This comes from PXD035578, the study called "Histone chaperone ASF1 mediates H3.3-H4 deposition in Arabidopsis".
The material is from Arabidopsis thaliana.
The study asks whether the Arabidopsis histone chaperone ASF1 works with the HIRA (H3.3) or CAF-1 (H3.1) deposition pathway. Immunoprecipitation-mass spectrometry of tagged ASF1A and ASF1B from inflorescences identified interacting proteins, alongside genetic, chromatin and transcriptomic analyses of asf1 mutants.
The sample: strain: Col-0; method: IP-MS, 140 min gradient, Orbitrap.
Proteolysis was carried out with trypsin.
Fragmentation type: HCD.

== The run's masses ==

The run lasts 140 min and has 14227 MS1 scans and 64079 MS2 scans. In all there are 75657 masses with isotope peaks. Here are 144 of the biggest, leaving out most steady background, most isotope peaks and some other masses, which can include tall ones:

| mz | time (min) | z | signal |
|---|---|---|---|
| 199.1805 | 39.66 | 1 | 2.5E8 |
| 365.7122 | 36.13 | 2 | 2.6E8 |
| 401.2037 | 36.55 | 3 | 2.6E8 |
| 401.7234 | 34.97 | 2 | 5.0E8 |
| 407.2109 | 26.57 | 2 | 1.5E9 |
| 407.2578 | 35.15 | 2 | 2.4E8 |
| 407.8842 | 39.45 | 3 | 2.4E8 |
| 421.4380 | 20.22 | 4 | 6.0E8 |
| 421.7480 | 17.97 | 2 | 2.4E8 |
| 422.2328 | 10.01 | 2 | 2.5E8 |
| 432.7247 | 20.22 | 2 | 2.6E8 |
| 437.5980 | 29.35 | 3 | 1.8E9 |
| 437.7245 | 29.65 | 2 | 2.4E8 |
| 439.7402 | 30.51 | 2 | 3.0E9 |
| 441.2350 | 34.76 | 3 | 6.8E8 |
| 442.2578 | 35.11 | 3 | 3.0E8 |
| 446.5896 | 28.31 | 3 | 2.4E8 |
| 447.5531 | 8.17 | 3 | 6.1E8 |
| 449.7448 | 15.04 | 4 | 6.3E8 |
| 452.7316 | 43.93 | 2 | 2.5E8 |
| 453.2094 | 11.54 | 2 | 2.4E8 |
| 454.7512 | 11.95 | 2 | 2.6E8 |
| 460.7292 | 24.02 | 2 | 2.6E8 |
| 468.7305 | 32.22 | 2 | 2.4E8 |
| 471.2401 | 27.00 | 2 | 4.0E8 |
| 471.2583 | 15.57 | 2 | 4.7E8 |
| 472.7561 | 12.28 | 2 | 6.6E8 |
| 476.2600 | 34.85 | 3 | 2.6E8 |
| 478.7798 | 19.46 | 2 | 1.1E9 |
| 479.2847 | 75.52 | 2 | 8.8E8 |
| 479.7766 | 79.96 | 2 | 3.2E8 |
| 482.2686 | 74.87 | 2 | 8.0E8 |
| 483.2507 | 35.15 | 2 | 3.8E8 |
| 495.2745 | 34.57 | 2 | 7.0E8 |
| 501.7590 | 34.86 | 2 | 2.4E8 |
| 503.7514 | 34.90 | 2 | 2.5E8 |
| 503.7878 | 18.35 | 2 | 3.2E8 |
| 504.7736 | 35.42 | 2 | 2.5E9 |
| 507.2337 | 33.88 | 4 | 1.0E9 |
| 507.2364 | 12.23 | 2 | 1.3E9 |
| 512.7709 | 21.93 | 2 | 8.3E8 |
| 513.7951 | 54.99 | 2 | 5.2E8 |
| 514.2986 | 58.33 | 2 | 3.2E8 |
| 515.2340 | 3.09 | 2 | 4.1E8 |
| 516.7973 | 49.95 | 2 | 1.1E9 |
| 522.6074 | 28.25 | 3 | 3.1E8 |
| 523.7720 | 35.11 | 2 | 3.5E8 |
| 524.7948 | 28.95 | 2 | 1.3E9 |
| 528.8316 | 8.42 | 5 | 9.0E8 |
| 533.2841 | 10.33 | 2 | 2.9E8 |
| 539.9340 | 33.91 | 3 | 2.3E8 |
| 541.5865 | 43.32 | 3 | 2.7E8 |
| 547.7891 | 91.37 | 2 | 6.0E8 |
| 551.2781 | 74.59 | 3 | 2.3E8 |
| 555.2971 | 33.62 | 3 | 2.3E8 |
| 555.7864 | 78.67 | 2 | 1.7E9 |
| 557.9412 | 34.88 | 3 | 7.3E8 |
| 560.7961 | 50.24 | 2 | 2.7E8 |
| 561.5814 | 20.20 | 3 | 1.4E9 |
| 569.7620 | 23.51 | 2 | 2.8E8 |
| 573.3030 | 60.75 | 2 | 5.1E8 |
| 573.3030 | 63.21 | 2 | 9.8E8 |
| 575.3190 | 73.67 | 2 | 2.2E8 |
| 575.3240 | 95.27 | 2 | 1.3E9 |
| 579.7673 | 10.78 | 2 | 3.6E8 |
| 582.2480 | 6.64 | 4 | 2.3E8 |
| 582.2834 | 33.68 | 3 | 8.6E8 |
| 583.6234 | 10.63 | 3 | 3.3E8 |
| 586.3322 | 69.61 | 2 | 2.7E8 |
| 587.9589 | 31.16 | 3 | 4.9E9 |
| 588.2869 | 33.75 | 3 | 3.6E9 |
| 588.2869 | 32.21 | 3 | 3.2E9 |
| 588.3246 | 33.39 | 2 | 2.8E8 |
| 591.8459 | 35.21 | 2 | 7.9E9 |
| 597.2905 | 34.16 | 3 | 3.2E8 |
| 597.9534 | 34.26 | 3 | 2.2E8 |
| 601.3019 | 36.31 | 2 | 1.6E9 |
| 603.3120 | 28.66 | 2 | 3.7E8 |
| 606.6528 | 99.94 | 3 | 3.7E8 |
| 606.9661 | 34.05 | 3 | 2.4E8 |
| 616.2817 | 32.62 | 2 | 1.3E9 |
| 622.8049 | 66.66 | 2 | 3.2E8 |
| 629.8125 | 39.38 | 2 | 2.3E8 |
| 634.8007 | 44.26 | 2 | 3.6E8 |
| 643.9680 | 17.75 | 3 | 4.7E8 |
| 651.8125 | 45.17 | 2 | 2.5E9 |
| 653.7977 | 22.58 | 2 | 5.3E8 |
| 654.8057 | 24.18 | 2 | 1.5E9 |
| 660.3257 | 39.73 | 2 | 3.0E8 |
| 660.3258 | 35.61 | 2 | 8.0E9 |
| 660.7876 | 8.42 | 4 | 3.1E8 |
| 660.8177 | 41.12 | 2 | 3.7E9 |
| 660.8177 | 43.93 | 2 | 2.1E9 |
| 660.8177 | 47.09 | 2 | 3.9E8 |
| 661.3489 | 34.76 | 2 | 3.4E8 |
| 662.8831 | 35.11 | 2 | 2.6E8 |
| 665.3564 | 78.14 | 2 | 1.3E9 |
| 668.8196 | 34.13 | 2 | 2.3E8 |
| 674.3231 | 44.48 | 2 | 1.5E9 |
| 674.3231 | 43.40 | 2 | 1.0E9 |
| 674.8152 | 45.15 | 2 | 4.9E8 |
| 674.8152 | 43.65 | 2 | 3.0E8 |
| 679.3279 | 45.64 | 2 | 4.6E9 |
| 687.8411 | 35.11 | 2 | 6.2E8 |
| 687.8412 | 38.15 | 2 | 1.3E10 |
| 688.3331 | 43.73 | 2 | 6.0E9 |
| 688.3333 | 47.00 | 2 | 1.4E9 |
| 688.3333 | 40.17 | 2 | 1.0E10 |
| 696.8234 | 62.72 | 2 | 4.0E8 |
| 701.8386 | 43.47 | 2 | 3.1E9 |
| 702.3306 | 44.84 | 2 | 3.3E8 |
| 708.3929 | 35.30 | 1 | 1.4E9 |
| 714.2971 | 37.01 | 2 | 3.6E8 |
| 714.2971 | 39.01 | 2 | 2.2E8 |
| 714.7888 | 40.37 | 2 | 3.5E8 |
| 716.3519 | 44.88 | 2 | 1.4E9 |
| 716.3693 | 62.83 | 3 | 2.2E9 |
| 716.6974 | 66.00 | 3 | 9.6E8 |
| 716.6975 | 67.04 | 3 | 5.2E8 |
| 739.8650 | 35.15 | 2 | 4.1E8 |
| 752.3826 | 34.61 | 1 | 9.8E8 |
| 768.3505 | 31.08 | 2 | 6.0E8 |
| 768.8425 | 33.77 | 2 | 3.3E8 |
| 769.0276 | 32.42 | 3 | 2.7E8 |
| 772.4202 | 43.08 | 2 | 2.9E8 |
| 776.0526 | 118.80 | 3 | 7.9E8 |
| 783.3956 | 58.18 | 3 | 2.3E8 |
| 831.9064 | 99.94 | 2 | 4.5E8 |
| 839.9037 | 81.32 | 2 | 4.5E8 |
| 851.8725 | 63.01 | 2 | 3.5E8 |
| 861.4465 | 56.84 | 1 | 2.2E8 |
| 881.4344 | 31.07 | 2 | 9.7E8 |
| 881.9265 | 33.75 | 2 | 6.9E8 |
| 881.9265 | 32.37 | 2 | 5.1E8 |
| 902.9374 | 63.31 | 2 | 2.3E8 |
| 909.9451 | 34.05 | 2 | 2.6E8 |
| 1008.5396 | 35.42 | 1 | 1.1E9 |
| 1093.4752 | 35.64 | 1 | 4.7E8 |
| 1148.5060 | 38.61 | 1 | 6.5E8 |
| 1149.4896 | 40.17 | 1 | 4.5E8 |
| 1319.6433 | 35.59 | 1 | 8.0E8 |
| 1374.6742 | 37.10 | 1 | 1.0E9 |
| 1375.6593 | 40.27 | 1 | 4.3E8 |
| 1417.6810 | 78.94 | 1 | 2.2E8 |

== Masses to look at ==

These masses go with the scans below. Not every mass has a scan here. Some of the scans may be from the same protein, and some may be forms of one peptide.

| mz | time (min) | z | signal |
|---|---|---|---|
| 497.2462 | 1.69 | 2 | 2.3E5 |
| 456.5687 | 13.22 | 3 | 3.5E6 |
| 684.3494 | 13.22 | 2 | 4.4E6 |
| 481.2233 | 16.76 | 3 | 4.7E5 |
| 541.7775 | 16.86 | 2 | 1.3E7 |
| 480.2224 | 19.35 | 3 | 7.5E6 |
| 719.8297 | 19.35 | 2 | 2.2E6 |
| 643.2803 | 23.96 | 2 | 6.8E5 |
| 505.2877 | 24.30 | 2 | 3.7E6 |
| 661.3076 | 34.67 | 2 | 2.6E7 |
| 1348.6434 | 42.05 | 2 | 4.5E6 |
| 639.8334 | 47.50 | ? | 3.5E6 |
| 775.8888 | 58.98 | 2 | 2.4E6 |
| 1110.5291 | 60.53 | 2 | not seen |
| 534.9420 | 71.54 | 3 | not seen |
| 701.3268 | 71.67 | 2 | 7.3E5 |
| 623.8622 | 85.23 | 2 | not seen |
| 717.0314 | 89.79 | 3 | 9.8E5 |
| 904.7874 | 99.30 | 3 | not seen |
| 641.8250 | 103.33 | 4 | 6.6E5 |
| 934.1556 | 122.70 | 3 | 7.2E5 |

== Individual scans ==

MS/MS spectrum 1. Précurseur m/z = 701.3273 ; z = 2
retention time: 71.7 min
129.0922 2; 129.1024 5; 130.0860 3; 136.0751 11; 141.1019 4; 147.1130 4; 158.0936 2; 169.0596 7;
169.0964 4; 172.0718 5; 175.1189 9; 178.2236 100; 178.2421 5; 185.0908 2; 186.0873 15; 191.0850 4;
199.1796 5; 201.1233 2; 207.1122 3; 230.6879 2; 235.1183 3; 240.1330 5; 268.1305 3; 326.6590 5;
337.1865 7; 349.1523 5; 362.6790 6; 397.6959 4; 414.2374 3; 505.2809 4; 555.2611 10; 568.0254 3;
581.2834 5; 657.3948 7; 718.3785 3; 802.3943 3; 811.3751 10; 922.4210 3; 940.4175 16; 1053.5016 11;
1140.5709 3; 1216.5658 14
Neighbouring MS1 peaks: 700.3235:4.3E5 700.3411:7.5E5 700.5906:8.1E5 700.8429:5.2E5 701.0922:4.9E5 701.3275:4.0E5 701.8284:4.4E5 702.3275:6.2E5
Best hit: GQYLETEQMFR
Estimated confidence: near certain, 99%
Protein: Large ribosomal subunit protein mL53 (AXX17_At5g37050, A0A178UNV2)
Assignments: 175.1189: y1, 581.2834: y4, 811.3751: y6, 940.4175: y7, 1053.5016: y8, 1216.5658: y9, 186.0873: b2, 349.1523: b3, 169.0596: b2-NH3, 158.0936: a2, 136.0751: Imm-Y

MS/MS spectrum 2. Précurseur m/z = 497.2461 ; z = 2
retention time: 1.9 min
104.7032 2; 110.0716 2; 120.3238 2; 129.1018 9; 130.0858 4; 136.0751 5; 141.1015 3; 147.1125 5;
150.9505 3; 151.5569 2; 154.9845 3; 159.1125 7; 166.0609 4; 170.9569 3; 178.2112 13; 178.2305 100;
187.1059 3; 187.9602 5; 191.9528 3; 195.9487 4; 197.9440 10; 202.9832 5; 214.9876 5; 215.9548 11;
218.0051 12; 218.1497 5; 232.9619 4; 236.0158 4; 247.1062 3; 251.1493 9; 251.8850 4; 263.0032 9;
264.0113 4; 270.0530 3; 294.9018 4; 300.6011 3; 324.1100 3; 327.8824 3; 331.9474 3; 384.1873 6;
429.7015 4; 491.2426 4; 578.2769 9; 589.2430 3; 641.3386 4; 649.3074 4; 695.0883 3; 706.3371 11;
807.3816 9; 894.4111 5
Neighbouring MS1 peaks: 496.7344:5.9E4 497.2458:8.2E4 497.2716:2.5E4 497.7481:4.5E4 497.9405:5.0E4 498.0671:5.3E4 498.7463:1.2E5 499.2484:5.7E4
Best hit: KESSAASDAK
Estimated confidence: likely, 70%
Could also be: VSKESGSGDK (long shot, 10%)
The evidence is split between these peptides.
Protein: MsrB domain-containing protein (C24_LOCUS17128, A0A5S9XQN1), if the peptide is right
Assignments for the first candidate: 147.1125: y1, 218.1497: y2, 491.2426: y5, 649.3074: y7, 129.1018: y1-H2O, 130.0858: y1-NH3

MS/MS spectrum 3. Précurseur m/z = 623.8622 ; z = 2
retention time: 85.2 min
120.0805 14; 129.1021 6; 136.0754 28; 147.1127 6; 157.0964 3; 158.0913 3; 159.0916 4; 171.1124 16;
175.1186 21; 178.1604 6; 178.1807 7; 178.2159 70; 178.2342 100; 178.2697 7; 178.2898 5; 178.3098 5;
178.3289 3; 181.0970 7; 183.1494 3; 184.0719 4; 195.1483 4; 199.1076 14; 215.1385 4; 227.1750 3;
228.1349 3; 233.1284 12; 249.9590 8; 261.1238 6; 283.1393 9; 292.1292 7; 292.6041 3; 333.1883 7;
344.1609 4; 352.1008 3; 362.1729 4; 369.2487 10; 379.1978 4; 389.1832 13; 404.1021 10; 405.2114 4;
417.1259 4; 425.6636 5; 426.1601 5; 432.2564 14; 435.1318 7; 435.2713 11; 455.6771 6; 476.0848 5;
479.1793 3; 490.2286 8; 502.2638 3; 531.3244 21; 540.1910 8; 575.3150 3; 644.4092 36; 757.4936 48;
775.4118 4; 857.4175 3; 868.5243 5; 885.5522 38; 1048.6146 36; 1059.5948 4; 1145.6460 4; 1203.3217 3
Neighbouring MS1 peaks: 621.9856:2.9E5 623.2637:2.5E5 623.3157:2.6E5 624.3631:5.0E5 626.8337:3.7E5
Best hit: TPYQLLVVASR
Estimated confidence: near certain, 99%
Protein: Maltase (AT9943_LOCUS18913, A0A7G2FDZ4)
Assignments: 175.1186: y1, 333.1883: y3, 432.2564: y4, 531.3244: y5, 644.4092: y6, 757.4936: y7, 885.5522: y8, 1048.6146: y9, 199.1076: b2, 362.1729: b3, 490.2286: b4, 158.0913: y1-NH3, 868.5243: y8-NH3, 181.0970: b2-H2O, 344.1609: b3-H2O, 171.1124: a2, 227.1750: int. LL, 233.1284: int. PY-CO, 261.1238: int. PY, 292.1292: int. YQ, 389.1832: int. PYQ, 405.2114: int. YQL, 502.2638: int. PYQL, 136.0754: Imm-Y

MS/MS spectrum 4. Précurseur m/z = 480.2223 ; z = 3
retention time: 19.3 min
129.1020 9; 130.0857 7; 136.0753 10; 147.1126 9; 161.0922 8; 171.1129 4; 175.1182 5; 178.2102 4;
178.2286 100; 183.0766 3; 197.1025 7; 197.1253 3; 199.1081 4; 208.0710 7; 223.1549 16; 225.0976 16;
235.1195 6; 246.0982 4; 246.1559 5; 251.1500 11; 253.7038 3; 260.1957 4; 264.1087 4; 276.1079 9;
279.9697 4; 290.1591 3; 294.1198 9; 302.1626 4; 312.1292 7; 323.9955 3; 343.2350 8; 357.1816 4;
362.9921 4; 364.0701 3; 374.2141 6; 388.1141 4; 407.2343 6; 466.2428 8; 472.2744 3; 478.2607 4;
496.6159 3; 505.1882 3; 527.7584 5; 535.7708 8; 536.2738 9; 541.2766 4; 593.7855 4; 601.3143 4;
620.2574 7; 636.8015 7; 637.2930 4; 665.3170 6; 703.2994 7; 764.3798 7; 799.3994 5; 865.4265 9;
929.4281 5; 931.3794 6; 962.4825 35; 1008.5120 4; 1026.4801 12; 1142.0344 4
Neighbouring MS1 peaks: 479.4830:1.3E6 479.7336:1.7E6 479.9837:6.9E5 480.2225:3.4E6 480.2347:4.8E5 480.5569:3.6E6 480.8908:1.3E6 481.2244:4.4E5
Best hit: TSSHPTYEEM[Oxidation]IK
Estimated confidence: near certain, 98%
Protein: Histone H1.2 (At2g30620, P26569)
Assignments: 147.1126: y1, 260.1957: y2, 407.2343: y3, 536.2738: y4, 665.3170: y5, 929.4281: y7, 1026.4801: y8, 129.1020: y1-H2O, 130.0857: y1-NH3, 343.2350: y3-CH4SO, 472.2744: y4-CH4SO, 601.3143: y5-CH4SO, 764.3798: y6-CH4SO, 865.4265: y7-CH4SO, 962.4825: y8-CH4SO, 161.0922: a2, 136.0753: Imm-Y

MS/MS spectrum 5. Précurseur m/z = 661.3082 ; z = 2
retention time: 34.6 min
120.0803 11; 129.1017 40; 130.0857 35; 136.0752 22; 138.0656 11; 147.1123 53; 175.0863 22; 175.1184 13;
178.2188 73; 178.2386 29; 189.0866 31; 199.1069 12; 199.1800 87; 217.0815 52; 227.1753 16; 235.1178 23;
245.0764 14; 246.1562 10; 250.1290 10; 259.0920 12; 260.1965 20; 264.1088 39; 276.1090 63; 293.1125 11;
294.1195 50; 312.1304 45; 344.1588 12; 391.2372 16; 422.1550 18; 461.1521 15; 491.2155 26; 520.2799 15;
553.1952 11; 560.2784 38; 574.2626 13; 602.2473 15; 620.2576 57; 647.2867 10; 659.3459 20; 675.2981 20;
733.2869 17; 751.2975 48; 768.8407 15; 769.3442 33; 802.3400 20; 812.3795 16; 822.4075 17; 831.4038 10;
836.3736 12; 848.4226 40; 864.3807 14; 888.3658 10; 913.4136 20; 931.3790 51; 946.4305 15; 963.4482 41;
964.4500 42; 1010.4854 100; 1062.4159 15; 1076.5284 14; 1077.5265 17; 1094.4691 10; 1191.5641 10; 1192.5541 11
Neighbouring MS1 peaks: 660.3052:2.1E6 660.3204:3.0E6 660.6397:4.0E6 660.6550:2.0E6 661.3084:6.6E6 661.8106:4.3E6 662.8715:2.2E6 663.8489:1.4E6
Compared with scan 4, the neutral mass is about 117.04 Da lighter. The peaks in common include that scan's y1 and y2. Moved by the same mass: scan 4's y7 to 812.3795 (y6 here).
Best hit: SSHPTYEEMIK
Estimated confidence: near certain, 99%
Protein: Histone H1.2 (At2g30620, P26569) (or a close relative)
Assignments: 147.1123: y1, 260.1965: y2, 391.2372: y3, 520.2799: y4, 812.3795: y6, 1010.4854: y8, 312.1304: b3, 802.3400: b7, 931.3790: b8, 1062.4159: b9, 129.1017: y1-H2O, 130.0857: y1-NH3, 294.1195: b3-H2O, 422.1550: int. YEE, 491.2155: int. PTYE, 553.1952: int. YEEM, 620.2576: int. PTYEE, 751.2975: int. PTYEEM, 136.0752: Imm-Y

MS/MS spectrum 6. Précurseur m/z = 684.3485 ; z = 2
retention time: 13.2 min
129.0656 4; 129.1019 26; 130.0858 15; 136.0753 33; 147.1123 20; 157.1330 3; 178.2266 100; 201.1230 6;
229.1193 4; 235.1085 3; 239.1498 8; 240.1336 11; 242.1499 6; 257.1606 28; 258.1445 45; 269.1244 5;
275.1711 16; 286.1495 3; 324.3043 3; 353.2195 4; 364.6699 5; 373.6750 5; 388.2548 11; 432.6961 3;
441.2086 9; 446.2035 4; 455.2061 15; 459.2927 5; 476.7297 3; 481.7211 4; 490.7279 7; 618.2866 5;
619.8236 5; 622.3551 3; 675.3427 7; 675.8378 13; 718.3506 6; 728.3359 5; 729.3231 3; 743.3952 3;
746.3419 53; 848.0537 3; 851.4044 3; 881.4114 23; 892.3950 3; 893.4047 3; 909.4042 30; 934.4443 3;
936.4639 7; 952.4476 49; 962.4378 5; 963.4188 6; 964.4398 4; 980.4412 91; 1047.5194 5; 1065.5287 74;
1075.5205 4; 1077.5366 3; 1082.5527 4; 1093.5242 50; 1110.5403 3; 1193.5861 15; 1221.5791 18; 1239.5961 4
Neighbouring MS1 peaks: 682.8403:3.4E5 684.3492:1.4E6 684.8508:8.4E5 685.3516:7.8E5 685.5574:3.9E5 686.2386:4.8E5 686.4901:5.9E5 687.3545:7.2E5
Best hit: ERTGSSQYAIQK
Estimated confidence: near certain, 99%
Protein: Histone H1.2 (At2g30620, P26569) (or a close relative)
Assignments: 147.1123: y1, 275.1711: y2, 388.2548: y3, 459.2927: y4, 622.3551: y5, 1082.5527: y10, 619.8236: y11 2+, 286.1495: b2, 618.2866: b6, 746.3419: b7, 373.6750: b7 2+, 909.4042: b8, 455.2061: b8 2+, 980.4412: b9, 490.7279: b9 2+, 1093.5242: b10, 1221.5791: b11, 129.1019: y1-H2O, 130.0858: y1-NH3, 257.1606: y2-H2O, 258.1445: y2-NH3, 1065.5287: y10-NH3, 269.1244: b2-NH3, 728.3359: b7-H2O, 729.3231: b7-NH3, 364.6699: b7-H2O 2+, 446.2035: b8-H2O 2+, 962.4378: b9-H2O, 963.4188: b9-NH3, 481.7211: b9-H2O 2+, 1075.5205: b10-H2O, 718.3506: a7, 881.4114: a8, 952.4476: a9, 1193.5861: a11, 675.3427: precursor-H2O 2+, 675.8378: precursor-NH3 2+, 235.1085: int. YA, 242.1499: int. IQ, 136.0753: Imm-Y

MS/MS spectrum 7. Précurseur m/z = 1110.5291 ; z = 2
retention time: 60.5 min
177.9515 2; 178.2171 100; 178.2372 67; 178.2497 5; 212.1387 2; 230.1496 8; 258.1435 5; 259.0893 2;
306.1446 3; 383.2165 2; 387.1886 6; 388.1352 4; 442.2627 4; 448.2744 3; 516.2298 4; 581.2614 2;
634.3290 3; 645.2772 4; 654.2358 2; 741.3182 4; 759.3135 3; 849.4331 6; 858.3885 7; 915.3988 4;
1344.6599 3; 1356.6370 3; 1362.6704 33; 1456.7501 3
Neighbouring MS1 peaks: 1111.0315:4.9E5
Best hit: [Carbamidomethyl]-SIEEENVPTTVDSGAADTTVK
Estimated confidence: toss-up, 40%
Protein: Histone H1.2 (At2g30620, P26569), if the peptide is right
Assignments: 448.2744: y4, 634.3290: y6, 849.4331: y9, 1362.6704: y14, 258.1435: b2, 387.1886: b3, 516.2298: b4, 645.2772: b5, 759.3135: b6, 858.3885: b7, 1344.6599: y14-H2O, 741.3182: b6-H2O, 230.1496: a2, 388.1352: int. EEE

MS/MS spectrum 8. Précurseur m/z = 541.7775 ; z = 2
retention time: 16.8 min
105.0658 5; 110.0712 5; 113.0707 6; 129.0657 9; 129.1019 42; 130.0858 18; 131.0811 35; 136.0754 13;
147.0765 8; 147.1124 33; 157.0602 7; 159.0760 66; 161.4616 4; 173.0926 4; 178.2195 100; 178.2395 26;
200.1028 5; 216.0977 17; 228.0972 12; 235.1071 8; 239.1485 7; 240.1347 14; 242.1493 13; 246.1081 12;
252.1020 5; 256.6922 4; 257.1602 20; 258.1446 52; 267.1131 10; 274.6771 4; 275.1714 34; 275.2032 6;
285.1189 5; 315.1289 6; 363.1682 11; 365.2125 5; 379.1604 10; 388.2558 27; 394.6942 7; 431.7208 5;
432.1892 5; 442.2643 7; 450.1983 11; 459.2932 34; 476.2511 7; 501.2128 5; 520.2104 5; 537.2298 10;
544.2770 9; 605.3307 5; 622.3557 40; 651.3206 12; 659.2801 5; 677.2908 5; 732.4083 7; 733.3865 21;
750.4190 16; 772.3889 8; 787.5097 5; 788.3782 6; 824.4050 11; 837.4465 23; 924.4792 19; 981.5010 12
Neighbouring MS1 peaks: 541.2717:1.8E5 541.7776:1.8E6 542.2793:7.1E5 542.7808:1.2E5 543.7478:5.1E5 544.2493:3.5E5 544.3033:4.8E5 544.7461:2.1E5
Against scan 6, this peptide measures about 285.14 Da lighter. Shared peaks include that scan's y1, y2, y3, y4 and y5.
Best hit: TGSSQYAIQK
Estimated confidence: near certain, 99%
Protein: Histone H1.2 (At2g30620, P26569) (or a close relative)
Assignments: 147.1124: y1, 275.1714: y2, 388.2558: y3, 459.2932: y4, 622.3557: y5, 750.4190: y6, 837.4465: y7, 924.4792: y8, 981.5010: y9, 159.0760: b2, 246.1081: b3, 129.1019: y1-H2O, 130.0858: y1-NH3, 257.1602: y2-H2O, 258.1446: y2-NH3, 442.2643: y4-NH3, 605.3307: y5-NH3, 733.3865: y6-NH3, 228.0972: b3-H2O, 315.1289: b4-H2O, 677.2908: b7-H2O, 131.0811: a2, 216.0977: int. SQ, 235.1071: int. YA, 242.1493: int. IQ, 363.1682: int. QYA, 379.1604: int. SQY, 450.1983: int. SQYA, 476.2511: int. QYAI, 136.0754: Imm-Y

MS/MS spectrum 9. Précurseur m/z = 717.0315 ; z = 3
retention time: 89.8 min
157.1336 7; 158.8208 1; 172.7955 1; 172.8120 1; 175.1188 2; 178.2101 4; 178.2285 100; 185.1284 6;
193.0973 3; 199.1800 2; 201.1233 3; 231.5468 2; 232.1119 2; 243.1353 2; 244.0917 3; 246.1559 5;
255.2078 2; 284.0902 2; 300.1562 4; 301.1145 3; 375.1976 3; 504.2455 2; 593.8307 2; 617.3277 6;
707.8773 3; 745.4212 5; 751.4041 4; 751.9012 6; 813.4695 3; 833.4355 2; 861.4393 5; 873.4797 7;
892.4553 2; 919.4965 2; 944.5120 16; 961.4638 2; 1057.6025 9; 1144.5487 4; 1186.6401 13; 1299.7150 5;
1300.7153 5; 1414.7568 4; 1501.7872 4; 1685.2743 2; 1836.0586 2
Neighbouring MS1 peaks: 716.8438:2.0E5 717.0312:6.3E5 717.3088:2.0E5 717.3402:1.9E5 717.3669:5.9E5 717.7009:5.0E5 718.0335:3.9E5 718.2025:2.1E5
Best hit: LADQGYSDIEIAQKLEEAR
Estimated confidence: near certain, 99%
Protein: Pre-mRNA-splicing factor (At3g49601, B3H6J5)
Assignments: 175.1188: y1, 246.1559: y2, 375.1976: y3, 504.2455: y4, 617.3277: y5, 745.4212: y6, 873.4797: y7, 944.5120: y8, 1057.6025: y9, 1186.6401: y10, 593.8307: y10 2+, 1299.7150: y11, 1414.7568: y12, 707.8773: y12 2+, 1501.7872: y13, 751.4041: y13 2+, 861.4393: y15 2+, 185.1284: b2, 300.1562: b3, 157.1336: a2, 243.1353: int. IE, 244.0917: int. DQ, 301.1145: int. DQG, 751.9012: y13 2+ isotope, 1300.7153: y11 isotope

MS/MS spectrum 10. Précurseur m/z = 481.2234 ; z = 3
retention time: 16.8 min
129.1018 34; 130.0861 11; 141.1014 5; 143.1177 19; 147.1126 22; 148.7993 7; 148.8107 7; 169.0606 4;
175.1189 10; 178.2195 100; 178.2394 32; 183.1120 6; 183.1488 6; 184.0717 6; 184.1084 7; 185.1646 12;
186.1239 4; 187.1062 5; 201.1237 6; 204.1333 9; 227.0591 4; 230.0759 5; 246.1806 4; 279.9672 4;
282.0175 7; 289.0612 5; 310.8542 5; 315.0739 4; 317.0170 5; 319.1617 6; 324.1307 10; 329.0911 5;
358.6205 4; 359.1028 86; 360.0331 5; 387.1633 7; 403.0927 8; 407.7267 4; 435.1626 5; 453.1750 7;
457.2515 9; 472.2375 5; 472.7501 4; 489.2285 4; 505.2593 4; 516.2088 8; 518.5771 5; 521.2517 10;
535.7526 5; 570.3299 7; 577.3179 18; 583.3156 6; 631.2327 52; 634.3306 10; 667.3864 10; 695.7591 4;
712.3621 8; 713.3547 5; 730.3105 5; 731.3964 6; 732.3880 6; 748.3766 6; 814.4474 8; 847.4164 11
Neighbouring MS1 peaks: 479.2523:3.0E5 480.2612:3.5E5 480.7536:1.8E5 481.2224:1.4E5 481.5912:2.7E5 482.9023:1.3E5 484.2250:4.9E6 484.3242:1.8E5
Best hit: RDDEDVEADHLK
Estimated confidence: near certain, 99%
Protein: Pre-mRNA-splicing factor (At3g49601, B3H6J5)
Assignments: 147.1126: y1, 583.3156: y5, 712.3621: y6, 387.1633: b3, 516.2088: b4, 631.2327: b5, 730.3105: b6, 129.1018: y1-H2O, 130.0861: y1-NH3

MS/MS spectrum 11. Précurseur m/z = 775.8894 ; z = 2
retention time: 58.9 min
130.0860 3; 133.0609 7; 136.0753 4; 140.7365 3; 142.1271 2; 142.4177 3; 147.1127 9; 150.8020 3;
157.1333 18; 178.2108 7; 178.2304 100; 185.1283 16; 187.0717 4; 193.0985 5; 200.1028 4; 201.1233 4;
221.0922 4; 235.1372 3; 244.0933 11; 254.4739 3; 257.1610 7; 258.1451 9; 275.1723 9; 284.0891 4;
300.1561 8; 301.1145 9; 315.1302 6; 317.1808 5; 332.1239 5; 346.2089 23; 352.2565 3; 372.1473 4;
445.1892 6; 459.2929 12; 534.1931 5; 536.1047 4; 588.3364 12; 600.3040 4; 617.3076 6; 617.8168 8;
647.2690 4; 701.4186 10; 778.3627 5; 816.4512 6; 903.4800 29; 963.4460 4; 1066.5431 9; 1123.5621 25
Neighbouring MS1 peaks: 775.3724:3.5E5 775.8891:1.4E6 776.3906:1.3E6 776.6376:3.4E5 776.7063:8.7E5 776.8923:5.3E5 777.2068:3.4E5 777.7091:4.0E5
Compared with scan 9, this peptide measures about 598.31 Da lighter. The peaks in common include that scan's b2 and b3. Moved by the same mass: that scan's y6 to 147.1127 (y1 here), y7 to 275.1723 (y2 here), y8 to 346.2089 (y3 here), y9 to 459.2929 (y4 here), y10 to 588.3364 (y5 here).
Best hit: LADQGYSDIEIAQK
Estimated confidence: near certain, 99%
Protein: Pre-mRNA-splicing factor (At3g49601, B3H6J5)
Assignments: 147.1127: y1, 275.1723: y2, 346.2089: y3, 459.2929: y4, 588.3364: y5, 701.4186: y6, 816.4512: y7, 903.4800: y8, 1066.5431: y9, 1123.5621: y10, 185.1283: b2, 300.1561: b3, 963.4460: b9, 130.0860: y1-NH3, 257.1610: y2-H2O, 258.1451: y2-NH3, 617.3076: y11-H2O 2+, 157.1333: a2, 187.0717: int. AD, 193.0985: int. GY-CO, 200.1028: int. AQ, 221.0922: int. GY, 244.0933: int. DQ, 301.1145: int. DQG, 315.1302: int. ADQ, 136.0753: Imm-Y

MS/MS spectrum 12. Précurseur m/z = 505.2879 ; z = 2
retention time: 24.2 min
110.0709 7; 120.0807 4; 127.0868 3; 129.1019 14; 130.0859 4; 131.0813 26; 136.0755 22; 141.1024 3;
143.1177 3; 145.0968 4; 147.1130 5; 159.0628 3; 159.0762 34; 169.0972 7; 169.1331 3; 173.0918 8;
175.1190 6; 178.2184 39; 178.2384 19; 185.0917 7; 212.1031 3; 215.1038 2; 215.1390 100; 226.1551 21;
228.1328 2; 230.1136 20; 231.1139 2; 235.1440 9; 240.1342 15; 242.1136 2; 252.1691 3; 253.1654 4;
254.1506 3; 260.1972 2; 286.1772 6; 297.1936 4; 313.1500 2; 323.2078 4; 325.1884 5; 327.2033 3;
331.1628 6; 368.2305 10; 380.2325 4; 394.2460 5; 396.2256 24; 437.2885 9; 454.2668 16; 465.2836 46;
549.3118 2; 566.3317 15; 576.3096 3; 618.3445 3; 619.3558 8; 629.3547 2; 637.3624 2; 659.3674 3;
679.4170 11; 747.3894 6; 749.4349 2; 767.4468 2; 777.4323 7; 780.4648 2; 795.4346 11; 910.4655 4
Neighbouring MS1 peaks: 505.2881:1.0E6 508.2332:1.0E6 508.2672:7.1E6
Best hit: SAATPKPAAPV
Estimated confidence: near certain, 99%
Protein: Histone H1.2 (At2g30620, P26569)
Assignments: 215.1390: y2, 286.1772: y3, 454.2668: y5, 679.4170: y7, 780.4648: y8, 159.0762: b2, 230.1136: b3, 331.1628: b4, 795.4346: b9, 212.1031: b3-H2O, 313.1500: b4-H2O, 777.4323: b9-H2O, 131.0813: a2, 767.4468: a9, 240.1342: int. PAA, 297.1936: int. KPA, 323.2078: int. PKP, 327.2033: int. TPK, 368.2305: int. KPAA, 394.2460: int. PKPA, 465.2836: int. PKPAA

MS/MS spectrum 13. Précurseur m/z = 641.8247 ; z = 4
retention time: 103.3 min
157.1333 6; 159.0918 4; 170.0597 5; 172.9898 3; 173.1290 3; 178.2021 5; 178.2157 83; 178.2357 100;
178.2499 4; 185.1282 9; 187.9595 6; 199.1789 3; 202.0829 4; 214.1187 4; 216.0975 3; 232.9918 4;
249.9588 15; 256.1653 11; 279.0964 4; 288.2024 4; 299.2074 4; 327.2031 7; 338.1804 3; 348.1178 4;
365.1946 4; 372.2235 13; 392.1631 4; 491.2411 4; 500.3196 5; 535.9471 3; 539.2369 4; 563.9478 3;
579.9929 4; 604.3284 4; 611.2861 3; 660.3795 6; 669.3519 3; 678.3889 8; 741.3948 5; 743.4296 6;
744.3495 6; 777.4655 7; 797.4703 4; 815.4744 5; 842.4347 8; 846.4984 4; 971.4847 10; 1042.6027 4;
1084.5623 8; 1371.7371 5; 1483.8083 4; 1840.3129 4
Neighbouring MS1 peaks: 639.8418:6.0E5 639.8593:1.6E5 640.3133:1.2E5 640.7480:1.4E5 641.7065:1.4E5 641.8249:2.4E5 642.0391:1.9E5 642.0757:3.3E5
Best hit: LNHLSLVSNVC[Carbamidomethyl]NELETHLGSAEK
Estimated confidence: very likely, 90%
Protein: Probable pre-mRNA-splicing factor ATP-dependent RNA helicase DEAH5 (At3g26560, Q38953)
Assignments: 491.2411: y5, 604.3284: y6, 741.3948: y7, 842.4347: y8, 971.4847: y9, 1084.5623: y10, 744.3495: y13 2+, 365.1946: b3, 678.3889: b6, 777.4655: b7, 660.3795: b6-H2O, 846.4984: b8-H2O

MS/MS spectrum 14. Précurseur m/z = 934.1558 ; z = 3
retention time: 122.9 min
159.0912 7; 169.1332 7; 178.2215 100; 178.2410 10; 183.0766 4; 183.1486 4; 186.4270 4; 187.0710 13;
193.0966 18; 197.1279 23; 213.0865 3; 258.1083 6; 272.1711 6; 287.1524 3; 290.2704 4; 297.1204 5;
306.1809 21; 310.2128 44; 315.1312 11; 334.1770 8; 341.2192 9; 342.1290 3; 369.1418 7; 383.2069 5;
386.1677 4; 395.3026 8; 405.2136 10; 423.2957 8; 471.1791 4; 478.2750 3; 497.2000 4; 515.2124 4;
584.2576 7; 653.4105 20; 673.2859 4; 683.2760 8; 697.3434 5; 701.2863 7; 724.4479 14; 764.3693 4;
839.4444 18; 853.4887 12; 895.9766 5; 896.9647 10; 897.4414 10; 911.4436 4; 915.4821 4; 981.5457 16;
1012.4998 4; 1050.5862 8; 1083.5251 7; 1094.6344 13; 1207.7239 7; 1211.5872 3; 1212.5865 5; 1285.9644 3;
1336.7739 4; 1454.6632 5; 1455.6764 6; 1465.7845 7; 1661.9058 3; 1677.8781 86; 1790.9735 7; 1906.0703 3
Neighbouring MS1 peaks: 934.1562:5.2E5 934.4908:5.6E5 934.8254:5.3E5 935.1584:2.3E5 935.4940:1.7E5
Best hit: EAGEQWPVIIPDEELLQEAPGVKPR
Estimated confidence: near certain, 99%
Protein: Large ribosomal subunit protein mL53 (AXX17_At5g37050, A0A178UNV2)
Assignments: 272.1711: y2, 653.4105: y6, 724.4479: y7, 853.4887: y8, 981.5457: y9, 1094.6344: y10, 1207.7239: y11, 1336.7739: y12, 1465.7845: y13, 1677.8781: y15, 839.4444: y15 2+, 1790.9735: y16, 895.9766: y16 2+, 1050.5862: y19 2+, 258.1083: b3, 515.2124: b5, 701.2863: b6, 183.0766: b2-H2O, 369.1418: b4-H2O, 497.2000: b5-H2O, 683.2760: b6-H2O, 297.1204: int. GEQ-H2O, 310.2128: int. PVI, 315.1312: int. GEQ, 342.1290: int. PDE, 383.2069: int. WPV, 386.1677: int. AGEQ, 423.2957: int. PVII, 584.2576: int. PDEEL, 697.3434: int. PDEELL, 159.0912: Imm-W

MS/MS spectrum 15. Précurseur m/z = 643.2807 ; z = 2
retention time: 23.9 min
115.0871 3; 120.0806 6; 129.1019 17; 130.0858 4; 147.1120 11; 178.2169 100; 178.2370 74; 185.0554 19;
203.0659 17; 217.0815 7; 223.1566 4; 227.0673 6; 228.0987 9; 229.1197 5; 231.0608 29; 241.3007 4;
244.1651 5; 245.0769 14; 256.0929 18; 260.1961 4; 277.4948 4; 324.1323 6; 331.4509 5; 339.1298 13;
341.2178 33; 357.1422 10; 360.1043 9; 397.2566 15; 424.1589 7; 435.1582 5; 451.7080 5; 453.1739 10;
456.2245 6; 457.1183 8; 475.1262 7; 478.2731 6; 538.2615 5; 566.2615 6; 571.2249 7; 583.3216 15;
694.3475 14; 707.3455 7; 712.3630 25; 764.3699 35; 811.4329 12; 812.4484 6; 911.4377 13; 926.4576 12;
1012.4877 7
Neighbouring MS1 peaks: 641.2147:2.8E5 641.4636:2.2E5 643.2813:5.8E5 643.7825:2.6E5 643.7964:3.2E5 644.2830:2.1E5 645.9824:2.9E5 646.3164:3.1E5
Compared with scan 10, this peptide measures about 156.10 Da lighter. Shared peaks include scan 10's y1, y5 and y6. Shifted by that mass: scan 10's b3 to 231.0608 (b2 here), b4 to 360.1043 (b3 here), b5 to 475.1262 (b4 here).
Best hit: DDEDVEADHLK
Estimated confidence: near certain, 99%
Protein: Pre-mRNA-splicing factor (At3g49601, B3H6J5)
Assignments: 147.1120: y1, 260.1961: y2, 397.2566: y3, 583.3216: y5, 712.3630: y6, 811.4329: y7, 926.4576: y8, 231.0608: b2, 360.1043: b3, 475.1262: b4, 129.1019: y1-H2O, 130.0858: y1-NH3, 694.3475: y6-H2O, 457.1183: b4-H2O, 203.0659: a2, 324.1323: int. ADH, 453.1739: int. EADH

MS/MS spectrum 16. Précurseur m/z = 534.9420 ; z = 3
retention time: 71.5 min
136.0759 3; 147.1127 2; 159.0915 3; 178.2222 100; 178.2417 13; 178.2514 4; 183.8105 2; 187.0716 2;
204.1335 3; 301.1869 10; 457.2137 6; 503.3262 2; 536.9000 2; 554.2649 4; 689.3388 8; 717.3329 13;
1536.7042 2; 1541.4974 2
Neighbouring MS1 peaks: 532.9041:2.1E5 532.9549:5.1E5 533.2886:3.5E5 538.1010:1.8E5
Best hit: RNGEPYLGEVWPGK via the M+1 peak
Estimated confidence: very likely, 90%
Protein: Maltase (AT9943_LOCUS18913, A0A7G2FDZ4)
Assignments: 147.1127: y1, 204.1335: y2, 301.1869: y3, 457.2137: b4, 554.2649: b5, 717.3329: b6, 689.3388: a6, 136.0759: Imm-Y, 159.0915: Imm-W

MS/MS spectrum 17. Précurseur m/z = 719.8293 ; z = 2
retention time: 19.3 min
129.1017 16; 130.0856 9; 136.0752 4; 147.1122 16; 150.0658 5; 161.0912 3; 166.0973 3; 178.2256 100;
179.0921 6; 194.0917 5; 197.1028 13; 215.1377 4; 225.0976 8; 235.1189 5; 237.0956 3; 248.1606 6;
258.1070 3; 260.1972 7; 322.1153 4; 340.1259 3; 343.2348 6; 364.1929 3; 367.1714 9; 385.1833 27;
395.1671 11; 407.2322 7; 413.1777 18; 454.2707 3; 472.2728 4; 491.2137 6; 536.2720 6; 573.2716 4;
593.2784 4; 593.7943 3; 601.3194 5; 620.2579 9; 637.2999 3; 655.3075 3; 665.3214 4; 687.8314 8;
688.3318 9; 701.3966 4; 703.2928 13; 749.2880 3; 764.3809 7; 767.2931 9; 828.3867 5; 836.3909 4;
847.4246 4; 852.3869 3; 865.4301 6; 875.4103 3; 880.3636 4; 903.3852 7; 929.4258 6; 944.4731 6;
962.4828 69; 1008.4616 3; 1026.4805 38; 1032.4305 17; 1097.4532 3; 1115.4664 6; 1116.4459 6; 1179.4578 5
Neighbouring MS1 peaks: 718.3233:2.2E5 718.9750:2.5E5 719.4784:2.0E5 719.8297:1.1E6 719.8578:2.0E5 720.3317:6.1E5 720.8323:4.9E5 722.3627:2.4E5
The same neutral mass as scan 4, at another charge and at about the same time. The peaks in common include scan 4's y1, y2, y3, y4, y5, y7 and y8.
Best hit: TSSHPTYEEM[Oxidation]IK
Estimated confidence: near certain, 99%
Protein: Histone H1.2 (At2g30620, P26569)
Assignments: 147.1122: y1, 260.1972: y2, 407.2322: y3, 536.2720: y4, 665.3214: y5, 828.3867: y6, 929.4258: y7, 1026.4805: y8, 413.1777: b4, 903.3852: b8, 1032.4305: b9, 1179.4578: b10, 129.1017: y1-H2O, 130.0856: y1-NH3, 343.2348: y3-CH4SO, 472.2728: y4-CH4SO, 601.3194: y5-CH4SO, 764.3809: y6-CH4SO, 865.4301: y7-CH4SO, 962.4828: y8-CH4SO, 1008.4616: y8-H2O, 573.2716: y9-H2O 2+, 258.1070: b3-H2O, 395.1671: b4-H2O, 593.2784: b6-H2O, 1115.4664: b10-CH4SO, 161.0912: a2, 385.1833: a4, 687.8314: precursor-CH4SO 2+, 491.2137: int. PTYE, 620.2579: int. PTYEE, 767.2931: int. PTYEEM[Oxidation], 136.0752: Imm-Y, 688.3318: precursor-CH4SO 2+ isotope

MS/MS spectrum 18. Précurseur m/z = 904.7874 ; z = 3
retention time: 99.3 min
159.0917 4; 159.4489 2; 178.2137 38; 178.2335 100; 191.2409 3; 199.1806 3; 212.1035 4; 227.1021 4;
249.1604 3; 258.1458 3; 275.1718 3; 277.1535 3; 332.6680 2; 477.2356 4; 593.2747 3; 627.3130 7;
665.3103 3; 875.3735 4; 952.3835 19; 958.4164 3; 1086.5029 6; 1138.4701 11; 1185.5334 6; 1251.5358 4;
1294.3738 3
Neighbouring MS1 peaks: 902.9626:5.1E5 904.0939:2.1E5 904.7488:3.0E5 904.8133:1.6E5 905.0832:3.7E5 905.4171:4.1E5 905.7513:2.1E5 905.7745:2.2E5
Best hit: none found

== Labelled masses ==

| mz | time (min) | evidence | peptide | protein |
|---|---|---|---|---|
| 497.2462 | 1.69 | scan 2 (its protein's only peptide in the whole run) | KESSAASDAK (uncertain) | MsrB domain-containing protein (A0A5S9XQN1), if the peptide is right (rests on one peptide) |
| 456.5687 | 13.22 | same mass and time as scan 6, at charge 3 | ERTGSSQYAIQK | At2g30620 (or a close relative) |
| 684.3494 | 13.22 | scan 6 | ERTGSSQYAIQK | At2g30620 (or a close relative) |
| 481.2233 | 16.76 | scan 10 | RDDEDVEADHLK | Pre-mRNA-splicing factor (B3H6J5) |
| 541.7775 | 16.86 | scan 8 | TGSSQYAIQK | At2g30620 (or a close relative) |
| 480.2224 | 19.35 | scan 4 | TSSHPTYEEM[Oxidation]IK | At2g30620 |
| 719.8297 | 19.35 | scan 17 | TSSHPTYEEM[Oxidation]IK | At2g30620 |
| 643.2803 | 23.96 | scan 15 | DDEDVEADHLK | Pre-mRNA-splicing factor (B3H6J5) |
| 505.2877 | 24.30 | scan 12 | SAATPKPAAPV | At2g30620 |
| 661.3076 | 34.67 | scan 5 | SSHPTYEEMIK | At2g30620 (or a close relative) |
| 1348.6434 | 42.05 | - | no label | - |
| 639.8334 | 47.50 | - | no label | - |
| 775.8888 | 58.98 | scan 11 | LADQGYSDIEIAQK | Pre-mRNA-splicing factor (B3H6J5) |
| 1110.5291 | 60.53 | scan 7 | [Carbamidomethyl]-SIEEENVPTTVDSGAADTTVK (only a guess) | At2g30620, if the peptide is right |
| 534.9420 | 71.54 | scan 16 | RNGEPYLGEVWPGK via the M+1 peak | Maltase (A0A7G2FDZ4) |
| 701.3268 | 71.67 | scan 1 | GQYLETEQMFR | Large ribosomal subunit protein mL53 (A0A178UNV2) |
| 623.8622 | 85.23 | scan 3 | TPYQLLVVASR | Maltase (A0A7G2FDZ4) |
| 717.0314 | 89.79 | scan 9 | LADQGYSDIEIAQKLEEAR | Pre-mRNA-splicing factor (B3H6J5) |
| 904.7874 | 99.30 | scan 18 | no label | - |
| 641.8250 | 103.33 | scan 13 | LNHLSLVSNVC[Carbamidomethyl]NELETHLGSAEK | At3g26560 |
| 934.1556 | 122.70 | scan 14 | EAGEQWPVIIPDEELLQEAPGVKPR | Large ribosomal subunit protein mL53 (A0A178UNV2) |

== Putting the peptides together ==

- Scans 1 and 14: 2 peptides of Large ribosomal subunit protein mL53 (AXX17_At5g37050, A0A178UNV2). These scans cover residues 86-121 of its 127 residues.
- Scans 3 and 16: 2 peptides of Maltase (AT9943_LOCUS18913, A0A7G2FDZ4). These scans cover residues 834-847 and 1187-1197 of its 1324 residues.
- Scans 4, 5, 6, 8, 12 and 17: 5 peptides of Histone H1.2 (At2g30620, P26569). These scans cover residues 59-70, 78-89 and 133-143 of its 273 residues. 3 of the peptides could also come from a close relative. Scan 7 may belong here too.
- Scans 9, 10, 11 and 15: 4 peptides of Pre-mRNA-splicing factor (At3g49601, B3H6J5). These scans cover residues 78-96 and 370-381 of its 591 residues.